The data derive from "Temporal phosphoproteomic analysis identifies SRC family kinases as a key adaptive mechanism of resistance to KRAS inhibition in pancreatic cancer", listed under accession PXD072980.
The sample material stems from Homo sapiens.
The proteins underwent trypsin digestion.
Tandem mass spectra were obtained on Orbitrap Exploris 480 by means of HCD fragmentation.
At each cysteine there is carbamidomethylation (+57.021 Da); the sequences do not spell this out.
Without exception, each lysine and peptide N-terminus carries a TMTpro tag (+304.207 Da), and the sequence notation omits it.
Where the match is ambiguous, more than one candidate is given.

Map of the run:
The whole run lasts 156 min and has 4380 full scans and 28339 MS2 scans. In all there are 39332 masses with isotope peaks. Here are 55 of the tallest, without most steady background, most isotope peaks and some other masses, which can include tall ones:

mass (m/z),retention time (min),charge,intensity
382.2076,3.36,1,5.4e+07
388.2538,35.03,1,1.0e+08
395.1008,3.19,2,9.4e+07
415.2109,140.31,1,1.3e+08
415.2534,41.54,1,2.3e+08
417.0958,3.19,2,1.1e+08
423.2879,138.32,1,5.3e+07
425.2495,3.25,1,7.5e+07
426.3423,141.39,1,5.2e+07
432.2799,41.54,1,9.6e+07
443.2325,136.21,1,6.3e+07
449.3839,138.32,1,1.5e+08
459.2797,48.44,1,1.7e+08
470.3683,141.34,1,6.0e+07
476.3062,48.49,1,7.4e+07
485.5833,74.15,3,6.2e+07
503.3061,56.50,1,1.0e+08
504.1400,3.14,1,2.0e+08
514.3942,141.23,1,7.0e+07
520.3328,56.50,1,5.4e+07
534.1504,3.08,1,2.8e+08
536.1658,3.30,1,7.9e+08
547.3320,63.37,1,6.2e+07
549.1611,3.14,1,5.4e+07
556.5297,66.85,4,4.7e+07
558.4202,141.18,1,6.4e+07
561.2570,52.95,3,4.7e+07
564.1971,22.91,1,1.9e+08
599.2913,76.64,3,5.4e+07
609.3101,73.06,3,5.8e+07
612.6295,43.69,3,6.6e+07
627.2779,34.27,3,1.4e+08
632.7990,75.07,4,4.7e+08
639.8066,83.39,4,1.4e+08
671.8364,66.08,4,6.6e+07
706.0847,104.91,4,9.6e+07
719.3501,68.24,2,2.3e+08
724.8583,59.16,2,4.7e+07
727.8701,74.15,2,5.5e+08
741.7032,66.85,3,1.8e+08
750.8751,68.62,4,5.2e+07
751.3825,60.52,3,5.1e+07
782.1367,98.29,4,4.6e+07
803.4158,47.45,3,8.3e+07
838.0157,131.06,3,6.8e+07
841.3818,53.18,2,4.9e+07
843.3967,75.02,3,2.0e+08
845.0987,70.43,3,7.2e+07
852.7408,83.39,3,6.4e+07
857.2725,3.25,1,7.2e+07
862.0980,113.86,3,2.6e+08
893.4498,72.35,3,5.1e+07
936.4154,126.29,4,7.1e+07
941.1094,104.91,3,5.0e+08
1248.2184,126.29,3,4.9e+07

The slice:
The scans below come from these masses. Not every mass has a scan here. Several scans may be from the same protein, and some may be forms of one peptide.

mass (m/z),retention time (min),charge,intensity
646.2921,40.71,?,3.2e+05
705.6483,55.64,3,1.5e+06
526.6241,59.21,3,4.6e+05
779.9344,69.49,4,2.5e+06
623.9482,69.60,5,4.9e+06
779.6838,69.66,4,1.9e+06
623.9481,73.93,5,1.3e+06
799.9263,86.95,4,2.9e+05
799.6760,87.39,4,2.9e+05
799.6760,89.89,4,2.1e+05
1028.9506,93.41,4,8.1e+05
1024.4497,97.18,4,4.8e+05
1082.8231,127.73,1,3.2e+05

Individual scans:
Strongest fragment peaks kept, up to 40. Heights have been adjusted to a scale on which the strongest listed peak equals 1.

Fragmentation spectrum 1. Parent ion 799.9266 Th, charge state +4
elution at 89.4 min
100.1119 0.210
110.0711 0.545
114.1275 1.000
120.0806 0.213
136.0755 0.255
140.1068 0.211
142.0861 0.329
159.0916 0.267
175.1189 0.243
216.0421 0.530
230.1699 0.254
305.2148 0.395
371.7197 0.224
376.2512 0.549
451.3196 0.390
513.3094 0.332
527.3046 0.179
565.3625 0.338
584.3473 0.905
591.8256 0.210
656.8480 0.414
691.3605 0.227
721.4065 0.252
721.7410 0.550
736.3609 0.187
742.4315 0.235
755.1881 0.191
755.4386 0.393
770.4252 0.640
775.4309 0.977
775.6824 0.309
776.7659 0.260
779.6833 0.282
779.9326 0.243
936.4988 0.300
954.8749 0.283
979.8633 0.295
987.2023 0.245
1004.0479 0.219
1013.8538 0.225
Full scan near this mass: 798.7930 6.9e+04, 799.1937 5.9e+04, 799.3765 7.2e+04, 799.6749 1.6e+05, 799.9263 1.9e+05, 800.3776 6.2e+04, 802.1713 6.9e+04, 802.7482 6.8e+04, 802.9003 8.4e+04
Peak identities: 451.3196 [y1 +K]; 721.4065 [y9+++]; 376.2512 [b1 +A]; 513.3094 [b2 +H]; 584.3473 [b3 +A]; 770.4252 [b4 +W]; 936.4988 [b6-H3PO4]; 742.4315 [a4]; 110.0711 [immonium H]; 136.0755 [immonium Y]; 159.0916 [immonium W]; 216.0421 [immonium Y(ph)]; 305.2148 [tag ion]; 721.7410 [y9+++ 13C]
Best match: AHAWPS[Phospho]PYKDY[Phospho]EVKK via the M+1 peak (doubtful); AHAWPSPY[Phospho]KDY[Phospho]EVKK via the M+1 peak (doubtful); AHAWPS[Phospho]PY[Phospho]KDYEVKK via the M+1 peak (doubtful)
Same sequence; the site is what is uncertain.
From: Retinoic acid-induced protein 3 (GPRC5A, Q8NFJ5), if the peptide is right

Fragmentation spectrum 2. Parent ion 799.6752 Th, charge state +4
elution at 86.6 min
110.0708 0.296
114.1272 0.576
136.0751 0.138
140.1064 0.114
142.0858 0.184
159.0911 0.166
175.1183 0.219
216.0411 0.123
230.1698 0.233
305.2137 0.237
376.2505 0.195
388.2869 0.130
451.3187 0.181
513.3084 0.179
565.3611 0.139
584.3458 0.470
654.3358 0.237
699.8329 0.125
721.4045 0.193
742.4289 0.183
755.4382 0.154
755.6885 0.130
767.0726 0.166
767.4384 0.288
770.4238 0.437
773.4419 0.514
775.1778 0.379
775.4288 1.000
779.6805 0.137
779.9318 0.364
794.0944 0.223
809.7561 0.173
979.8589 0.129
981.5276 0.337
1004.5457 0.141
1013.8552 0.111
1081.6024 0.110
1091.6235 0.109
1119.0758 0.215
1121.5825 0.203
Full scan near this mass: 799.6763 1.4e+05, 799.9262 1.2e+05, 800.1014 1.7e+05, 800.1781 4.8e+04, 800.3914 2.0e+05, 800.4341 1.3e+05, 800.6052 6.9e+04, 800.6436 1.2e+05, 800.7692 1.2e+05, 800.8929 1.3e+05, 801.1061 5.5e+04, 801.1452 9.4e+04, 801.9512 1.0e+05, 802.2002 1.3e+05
Peak identities: 451.3187 [y1 +K]; 1081.6024 [y9++]; 721.4045 [y9+++]; 376.2505 [b1 +A]; 513.3084 [b2 +H]; 584.3458 [b3 +A]; 770.4238 [b4 +W]; 742.4289 [a4]; 775.1778 [parent-H3PO4++++]; 110.0708 [immonium H]; 136.0751 [immonium Y]; 159.0911 [immonium W]; 216.0411 [immonium Y(ph)]; 305.2137 [tag ion]; 775.4288 [parent-H3PO4++++ 13C]
Best match: AHAWPS[Phospho]PYKDY[Phospho]EVKK (tentative); AHAWPS[Phospho]PY[Phospho]KDYEVKK (doubtful); AHAWPSPY[Phospho]KDY[Phospho]EVKK (doubtful)
Same sequence; the site is what is uncertain.
From: Retinoic acid-induced protein 3 (GPRC5A, Q8NFJ5)

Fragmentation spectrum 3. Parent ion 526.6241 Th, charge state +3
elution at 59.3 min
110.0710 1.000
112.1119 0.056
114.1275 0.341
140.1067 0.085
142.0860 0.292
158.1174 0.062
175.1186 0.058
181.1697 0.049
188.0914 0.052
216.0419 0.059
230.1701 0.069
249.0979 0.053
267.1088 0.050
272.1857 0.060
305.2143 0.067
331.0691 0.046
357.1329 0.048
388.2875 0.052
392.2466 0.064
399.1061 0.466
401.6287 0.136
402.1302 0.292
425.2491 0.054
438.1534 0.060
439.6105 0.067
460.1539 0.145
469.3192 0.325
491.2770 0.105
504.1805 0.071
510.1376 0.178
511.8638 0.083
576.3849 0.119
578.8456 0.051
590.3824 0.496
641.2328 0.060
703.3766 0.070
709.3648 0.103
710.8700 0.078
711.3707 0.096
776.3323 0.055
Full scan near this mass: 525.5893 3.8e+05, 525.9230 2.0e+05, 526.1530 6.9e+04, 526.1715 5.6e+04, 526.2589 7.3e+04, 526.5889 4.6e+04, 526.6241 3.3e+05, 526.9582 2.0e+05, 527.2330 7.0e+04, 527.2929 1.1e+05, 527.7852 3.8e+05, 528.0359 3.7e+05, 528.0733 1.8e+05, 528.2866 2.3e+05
Peak identities: no assignments
Best match: not identified

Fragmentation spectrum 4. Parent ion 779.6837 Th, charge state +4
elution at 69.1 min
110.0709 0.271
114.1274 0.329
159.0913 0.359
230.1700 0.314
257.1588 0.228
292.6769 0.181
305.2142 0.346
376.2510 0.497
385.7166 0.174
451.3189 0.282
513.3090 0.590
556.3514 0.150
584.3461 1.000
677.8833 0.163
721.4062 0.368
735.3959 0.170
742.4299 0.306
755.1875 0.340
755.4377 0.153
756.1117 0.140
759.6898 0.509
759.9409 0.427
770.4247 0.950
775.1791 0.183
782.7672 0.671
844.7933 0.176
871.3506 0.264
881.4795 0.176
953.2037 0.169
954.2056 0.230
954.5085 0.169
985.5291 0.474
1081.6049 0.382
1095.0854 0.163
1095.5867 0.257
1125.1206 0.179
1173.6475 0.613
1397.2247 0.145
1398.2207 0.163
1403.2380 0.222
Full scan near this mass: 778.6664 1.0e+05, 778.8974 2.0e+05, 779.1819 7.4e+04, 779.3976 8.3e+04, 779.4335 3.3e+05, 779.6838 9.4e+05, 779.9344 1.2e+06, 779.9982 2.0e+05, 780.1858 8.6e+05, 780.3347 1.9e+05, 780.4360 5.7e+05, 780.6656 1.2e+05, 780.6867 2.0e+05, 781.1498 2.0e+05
Peak identities: 451.3189 [y1 +K]; 677.8833 [y5++]; 735.3959 [y6++ +D]; 1081.6049 [y9++ +PYK]; 721.4062 [y9+++]; 1125.1206 [y10++ +S]; 1173.6475 [y11++ +P]; 782.7672 [y11+++]; 844.7933 [y12+++ +W]; 376.2510 [b1 +A]; 513.3090 [b2 +H]; 257.1588 [b2++]; 584.3461 [b3 +A]; 292.6769 [b3++]; 770.4247 [b4 +W]; 385.7166 [b4++]; 954.5085 [b6 +PS]; 881.4795 [b10++]; 556.3514 [a3]; 742.4299 [a4]; 755.1875 [parent-H3PO4++++]; 775.1791 [parent-H2O++++]; 110.0709 [immonium H]; 159.0913 [immonium W]; 305.2142 [tag ion]; 755.4377 [parent-H3PO4++++ 13C]
Best match: AHAWPSPYKDY[Phospho]EVKK (confident)
From: Retinoic acid-induced protein 3 (GPRC5A, Q8NFJ5)

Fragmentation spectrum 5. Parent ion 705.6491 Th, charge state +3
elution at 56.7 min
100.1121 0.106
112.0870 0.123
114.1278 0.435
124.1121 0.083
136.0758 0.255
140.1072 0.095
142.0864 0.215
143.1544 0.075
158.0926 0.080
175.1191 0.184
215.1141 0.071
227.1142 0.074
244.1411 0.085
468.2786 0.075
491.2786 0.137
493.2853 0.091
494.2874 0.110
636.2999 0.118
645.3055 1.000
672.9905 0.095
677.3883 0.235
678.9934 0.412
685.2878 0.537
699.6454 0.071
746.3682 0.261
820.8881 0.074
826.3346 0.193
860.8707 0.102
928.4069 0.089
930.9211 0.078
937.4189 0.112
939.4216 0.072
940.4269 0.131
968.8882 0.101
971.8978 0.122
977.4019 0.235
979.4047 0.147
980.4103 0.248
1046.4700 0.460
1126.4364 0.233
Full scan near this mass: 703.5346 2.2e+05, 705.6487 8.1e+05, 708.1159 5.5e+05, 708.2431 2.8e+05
Peak identities: 175.1191 [y1 +R]; 1126.4364 [y10]; 685.2878 [y12++ +SR]; 468.2786 [b1 +Y]; 746.3682 [b3 +YD]; 860.8707 [b12++]; 158.0926 [y1-NH3]; 215.1141 [y2-NH3]; 672.9905 [parent-H3PO4+++]; 699.6454 [parent-H2O+++]; 112.0870 [immonium R-NH3]; 136.0758 [immonium Y]
Best match: YYDSRPGGY[Phospho]GYGYGR (doubtful); YYDSRPGGYGY[Phospho]GYGR (doubtful); YY[Phospho]DSRPGGYGYGYGR (doubtful); YYDSRPGGYGYGY[Phospho]GR (doubtful)
Same sequence; the site is what is uncertain.
From: RNA-binding protein 3 (RBM3, P98179)

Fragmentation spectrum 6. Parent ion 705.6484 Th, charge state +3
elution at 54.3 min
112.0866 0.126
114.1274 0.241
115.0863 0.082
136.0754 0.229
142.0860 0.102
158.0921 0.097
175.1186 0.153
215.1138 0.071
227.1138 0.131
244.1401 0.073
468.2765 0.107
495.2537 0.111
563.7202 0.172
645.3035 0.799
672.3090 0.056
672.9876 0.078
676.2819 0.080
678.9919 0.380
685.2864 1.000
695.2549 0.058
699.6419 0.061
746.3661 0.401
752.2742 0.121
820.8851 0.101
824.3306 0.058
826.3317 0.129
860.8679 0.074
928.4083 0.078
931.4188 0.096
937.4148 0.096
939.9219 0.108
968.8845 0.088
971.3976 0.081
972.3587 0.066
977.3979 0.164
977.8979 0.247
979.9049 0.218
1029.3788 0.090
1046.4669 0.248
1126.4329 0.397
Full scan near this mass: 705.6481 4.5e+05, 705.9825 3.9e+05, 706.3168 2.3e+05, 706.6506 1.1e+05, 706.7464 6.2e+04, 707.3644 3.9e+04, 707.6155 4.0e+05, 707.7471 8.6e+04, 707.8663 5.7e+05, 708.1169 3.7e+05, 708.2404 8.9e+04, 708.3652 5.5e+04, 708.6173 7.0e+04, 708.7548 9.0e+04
Peak identities: 175.1186 [y1 +R]; 695.2549 [y5]; 752.2742 [y6 +G]; 972.3587 [y8 +GY]; 1029.3788 [y9 +G]; 1126.4329 [y10 +P]; 563.7202 [y10++]; 685.2864 [y12++ +SR]; 824.3306 [y14++ +YD]; 468.2765 [b1 +Y]; 746.3661 [b3 +YD]; 495.2537 [b5++ +SR]; 860.8679 [b12++]; 158.0921 [y1-NH3]; 215.1138 [y2-NH3]; 676.2819 [y12-H2O++]; 672.9876 [parent-H3PO4+++]; 699.6419 [parent-H2O+++]; 244.1401 [int(SR)]; 112.0866 [immonium R-NH3]; 136.0754 [immonium Y]
Best match: YYDSRPGGYGY[Phospho]GYGR (tentative); YYDSRPGGYGYGY[Phospho]GR (tentative)
Same sequence; the site is what is uncertain.
From: RNA-binding protein 3 (RBM3, P98179)

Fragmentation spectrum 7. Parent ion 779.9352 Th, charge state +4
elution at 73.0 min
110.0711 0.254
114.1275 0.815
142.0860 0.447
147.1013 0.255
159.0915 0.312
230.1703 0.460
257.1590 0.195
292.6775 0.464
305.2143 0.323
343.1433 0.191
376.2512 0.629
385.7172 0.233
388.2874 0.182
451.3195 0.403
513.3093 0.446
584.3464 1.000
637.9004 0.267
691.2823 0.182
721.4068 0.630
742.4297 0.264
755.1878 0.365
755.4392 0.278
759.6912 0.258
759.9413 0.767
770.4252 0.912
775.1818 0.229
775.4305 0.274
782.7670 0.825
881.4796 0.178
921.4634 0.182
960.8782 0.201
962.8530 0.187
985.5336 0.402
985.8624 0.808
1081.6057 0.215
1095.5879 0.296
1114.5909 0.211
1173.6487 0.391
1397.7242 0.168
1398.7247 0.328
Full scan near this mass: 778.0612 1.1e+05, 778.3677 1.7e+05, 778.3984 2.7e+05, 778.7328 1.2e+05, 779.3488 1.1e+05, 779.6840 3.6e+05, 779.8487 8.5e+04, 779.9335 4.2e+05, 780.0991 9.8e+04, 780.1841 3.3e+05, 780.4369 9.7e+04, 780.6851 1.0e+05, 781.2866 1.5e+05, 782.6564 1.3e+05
Peak identities: 451.3195 [y1 +K]; 637.9004 [y5++]; 1081.6057 [y9++]; 721.4068 [y9+++]; 1173.6487 [y11++ +PS]; 782.7670 [y11+++]; 376.2512 [b1 +A]; 513.3093 [b2 +H]; 257.1590 [b2++]; 584.3464 [b3 +A]; 292.6775 [b3++]; 770.4252 [b4 +W]; 385.7172 [b4++]; 921.4634 [b10++]; 742.4297 [a4]; 755.1878 [parent-H3PO4++++]; 775.1818 [parent-H2O++++]; 775.4305 [parent-NH3++++]; 110.0711 [immonium H]; 159.0915 [immonium W]; 305.2143 [tag ion]; 755.4392 [parent-H3PO4++++ 13C]
Best match: AHAWPSPY[Phospho]KDYEVKK via the M+1 peak (leaning); AHAWPSPYKDY[Phospho]EVKK via the M+1 peak (doubtful)
Same sequence; the site is what is uncertain.
From: Retinoic acid-induced protein 3 (GPRC5A, Q8NFJ5)

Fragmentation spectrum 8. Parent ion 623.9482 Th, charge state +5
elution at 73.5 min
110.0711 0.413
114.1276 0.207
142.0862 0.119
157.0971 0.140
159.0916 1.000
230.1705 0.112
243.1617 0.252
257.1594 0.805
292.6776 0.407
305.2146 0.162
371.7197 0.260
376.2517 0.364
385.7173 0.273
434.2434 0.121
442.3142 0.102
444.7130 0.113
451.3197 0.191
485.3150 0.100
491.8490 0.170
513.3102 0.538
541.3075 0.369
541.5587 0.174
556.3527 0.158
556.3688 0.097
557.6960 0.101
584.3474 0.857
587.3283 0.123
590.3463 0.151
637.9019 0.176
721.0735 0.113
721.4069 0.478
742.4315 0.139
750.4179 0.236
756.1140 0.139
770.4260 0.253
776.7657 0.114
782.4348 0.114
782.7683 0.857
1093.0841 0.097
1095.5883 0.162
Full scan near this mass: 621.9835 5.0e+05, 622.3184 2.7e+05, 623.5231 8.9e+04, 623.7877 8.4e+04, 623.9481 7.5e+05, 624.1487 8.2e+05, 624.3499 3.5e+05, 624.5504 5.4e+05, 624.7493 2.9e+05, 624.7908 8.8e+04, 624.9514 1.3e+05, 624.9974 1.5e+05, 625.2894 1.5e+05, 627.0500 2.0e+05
Same neutral mass as scan 4, at another charge, but 4 min later. A modification may sit on another residue here, which would move the fragments between the two sites. The peaks in common include that scan's b2++, b3, b3++, b4, b4++, y1, y9+++ and y11+++.
Peak identities: 451.3197 [y1 +K]; 442.3142 [y2++ +K]; 491.8490 [y3++ +V]; 556.3688 [y4++ +E]; 637.9019 [y5++ +Y]; 721.4069 [y9+++]; 750.4179 [y10+++ +S]; 782.7683 [y11+++ +P]; 376.2517 [b1 +A]; 513.3102 [b2 +H]; 257.1594 [b2++]; 584.3474 [b3 +A]; 292.6776 [b3++]; 770.4260 [b4 +W]; 385.7173 [b4++]; 434.2434 [b5++ +P]; 485.3150 [a2]; 556.3527 [a3]; 742.4315 [a4]; 110.0711 [immonium H]; 159.0916 [immonium W]; 305.2146 [tag ion]
Best match: AHAWPSPY[Phospho]KDYEVKK (leaning); AHAWPS[Phospho]PYKDYEVKK (doubtful)
Same sequence; the site is what is uncertain.
From: Retinoic acid-induced protein 3 (GPRC5A, Q8NFJ5)

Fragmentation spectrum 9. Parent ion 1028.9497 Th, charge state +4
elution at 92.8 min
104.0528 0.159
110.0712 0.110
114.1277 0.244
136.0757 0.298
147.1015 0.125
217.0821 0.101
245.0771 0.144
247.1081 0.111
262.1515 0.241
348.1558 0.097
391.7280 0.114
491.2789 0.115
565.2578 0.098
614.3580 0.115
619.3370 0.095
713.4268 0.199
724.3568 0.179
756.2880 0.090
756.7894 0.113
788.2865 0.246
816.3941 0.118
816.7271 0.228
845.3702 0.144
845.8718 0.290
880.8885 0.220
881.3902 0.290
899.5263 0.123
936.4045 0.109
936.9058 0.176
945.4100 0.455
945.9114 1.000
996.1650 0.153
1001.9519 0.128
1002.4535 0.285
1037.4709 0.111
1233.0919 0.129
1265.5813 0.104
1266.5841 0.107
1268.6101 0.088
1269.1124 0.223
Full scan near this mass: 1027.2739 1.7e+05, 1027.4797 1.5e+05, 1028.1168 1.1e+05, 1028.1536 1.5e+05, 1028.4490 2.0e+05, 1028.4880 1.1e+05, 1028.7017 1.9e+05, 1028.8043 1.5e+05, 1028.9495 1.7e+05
Peak identities: 262.1515 [y2 +SR]; 565.2578 [y5 +STD]; 788.2865 [y13++]; 491.2789 [b2 +AD]; 619.3370 [b4 +GA]; 1037.4709 [b8]; 1265.5813 [b10 +LD]; 1233.0919 [b20++]; 1268.6101 [b21++ +A]; 756.2880 [y13-CH4SO++]; 104.0528 [immonium M]; 110.0712 [immonium H]; 136.0757 [immonium Y]; 756.7894 [y13-CH4SO++ 13C]; 1266.5841 [b10 13C]; 1269.1124 [b21++ 13C]
Best match: ADGATSDDLDLHDDRLSYLSAPGSEY[Phospho]SM[Oxidation]YSTDSR via the M+2 peak (doubtful); ADGATSDDLDLHDDRLSYLSAPGSEYSM[Oxidation]Y[Phospho]STDSR via the M+2 peak (doubtful)
Same sequence; the site is what is uncertain.
From: Tight junction protein 1 (TJP1, Q07157), if the peptide is right

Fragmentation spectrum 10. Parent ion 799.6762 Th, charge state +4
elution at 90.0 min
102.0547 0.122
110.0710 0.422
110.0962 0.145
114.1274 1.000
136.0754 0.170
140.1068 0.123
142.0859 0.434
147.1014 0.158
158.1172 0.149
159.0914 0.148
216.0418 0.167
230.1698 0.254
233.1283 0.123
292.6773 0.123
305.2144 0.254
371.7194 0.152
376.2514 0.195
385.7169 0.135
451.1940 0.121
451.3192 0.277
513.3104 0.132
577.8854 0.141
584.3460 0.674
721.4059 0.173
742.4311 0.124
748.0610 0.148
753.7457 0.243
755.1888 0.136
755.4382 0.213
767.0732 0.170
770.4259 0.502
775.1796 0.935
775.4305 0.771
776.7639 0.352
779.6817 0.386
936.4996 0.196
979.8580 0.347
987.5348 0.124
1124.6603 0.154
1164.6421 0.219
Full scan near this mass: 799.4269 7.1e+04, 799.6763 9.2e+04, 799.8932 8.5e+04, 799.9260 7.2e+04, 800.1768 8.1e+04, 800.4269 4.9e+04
Peak identities: 451.3192 [y1 +K]; 721.4059 [y9+++]; 376.2514 [b1 +A]; 513.3104 [b2 +H]; 584.3460 [b3 +A]; 292.6773 [b3++]; 770.4259 [b4 +W]; 385.7169 [b4++]; 1164.6421 [y11-H3PO4++]; 936.4996 [b6-H3PO4]; 742.4311 [a4]; 775.1796 [parent-H3PO4++++]; 102.0547 [immonium E]; 110.0710 [immonium H]; 136.0754 [immonium Y]; 159.0914 [immonium W]; 216.0418 [immonium Y(ph)]; 305.2144 [tag ion]; 775.4305 [parent-H3PO4++++ 13C]
Best match: AHAWPS[Phospho]PYKDY[Phospho]EVKK (tentative); AHAWPS[Phospho]PY[Phospho]KDYEVKK (doubtful); AHAWPSPY[Phospho]KDY[Phospho]EVKK (doubtful)
Same sequence; the site is what is uncertain.
From: Retinoic acid-induced protein 3 (GPRC5A, Q8NFJ5)

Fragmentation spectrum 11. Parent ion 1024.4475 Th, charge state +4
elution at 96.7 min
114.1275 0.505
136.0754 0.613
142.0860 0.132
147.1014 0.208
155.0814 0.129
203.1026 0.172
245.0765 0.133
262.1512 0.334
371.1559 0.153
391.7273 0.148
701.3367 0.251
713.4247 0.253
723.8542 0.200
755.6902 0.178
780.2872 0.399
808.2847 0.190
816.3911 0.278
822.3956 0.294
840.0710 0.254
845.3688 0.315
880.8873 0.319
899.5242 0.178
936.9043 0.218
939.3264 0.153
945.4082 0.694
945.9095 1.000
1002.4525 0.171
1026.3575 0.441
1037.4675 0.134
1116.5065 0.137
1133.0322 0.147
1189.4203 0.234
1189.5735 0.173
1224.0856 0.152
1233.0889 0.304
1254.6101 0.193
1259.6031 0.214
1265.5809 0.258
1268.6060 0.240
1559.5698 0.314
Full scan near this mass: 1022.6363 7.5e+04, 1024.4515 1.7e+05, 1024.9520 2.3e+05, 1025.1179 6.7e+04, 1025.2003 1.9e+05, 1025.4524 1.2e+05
Peak identities: 262.1512 [y2 +SR]; 808.2847 [y6]; 939.3264 [y7 +M]; 1026.3575 [y8 +S]; 1189.4203 [y9 +Y]; 1559.5698 [y13]; 780.2872 [y13++]; 1037.4675 [b8]; 1265.5809 [b10 +LD]; 701.3367 [b17+++]; 1133.0322 [b18++ +Y]; 755.6902 [b18+++]; 1189.5735 [b19++ +L]; 1233.0889 [b20++ +S]; 822.3956 [b20+++]; 1268.6060 [b21++ +A]; 1224.0856 [b20-H2O++]; 1259.6031 [b21-H2O++]; 155.0814 [int(PG)]; 371.1559 [int(PGSE)]; 136.0754 [immonium Y]
Best match: ADGATSDDLDLHDDRLSYLSAPGSEYSMY[Phospho]STDSR (fairly confident)
From: Tight junction protein 1 (TJP1, Q07157)

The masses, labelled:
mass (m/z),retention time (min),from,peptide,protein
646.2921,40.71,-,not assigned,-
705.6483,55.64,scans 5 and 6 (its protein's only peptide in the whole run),YYDSRPGGYGY[Phospho]GYGR (site uncertain),RBM3 (rests on one peptide)
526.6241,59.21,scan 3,not assigned,-
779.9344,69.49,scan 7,AHAWPSPY[Phospho]KDYEVKK via the M+1 peak (site uncertain),GPRC5A
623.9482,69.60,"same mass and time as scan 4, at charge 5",AHAWPSPYKDY[Phospho]EVKK,GPRC5A
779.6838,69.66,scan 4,AHAWPSPYKDY[Phospho]EVKK,GPRC5A
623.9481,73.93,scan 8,AHAWPSPY[Phospho]KDYEVKK (site uncertain),GPRC5A
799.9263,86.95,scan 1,AHAWPS[Phospho]PYKDY[Phospho]EVKK via the M+1 peak (only a guess),"GPRC5A, if the peptide is right"
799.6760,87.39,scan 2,AHAWPS[Phospho]PYKDY[Phospho]EVKK (site uncertain),GPRC5A
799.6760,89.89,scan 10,AHAWPS[Phospho]PYKDY[Phospho]EVKK (site uncertain),GPRC5A
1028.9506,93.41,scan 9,ADGATSDDLDLHDDRLSYLSAPGSEY[Phospho]SM[Oxidation]YSTDSR via the M+2 peak (only a guess),"TJP1, if the peptide is right"
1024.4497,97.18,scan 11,ADGATSDDLDLHDDRLSYLSAPGSEYSMY[Phospho]STDSR,TJP1
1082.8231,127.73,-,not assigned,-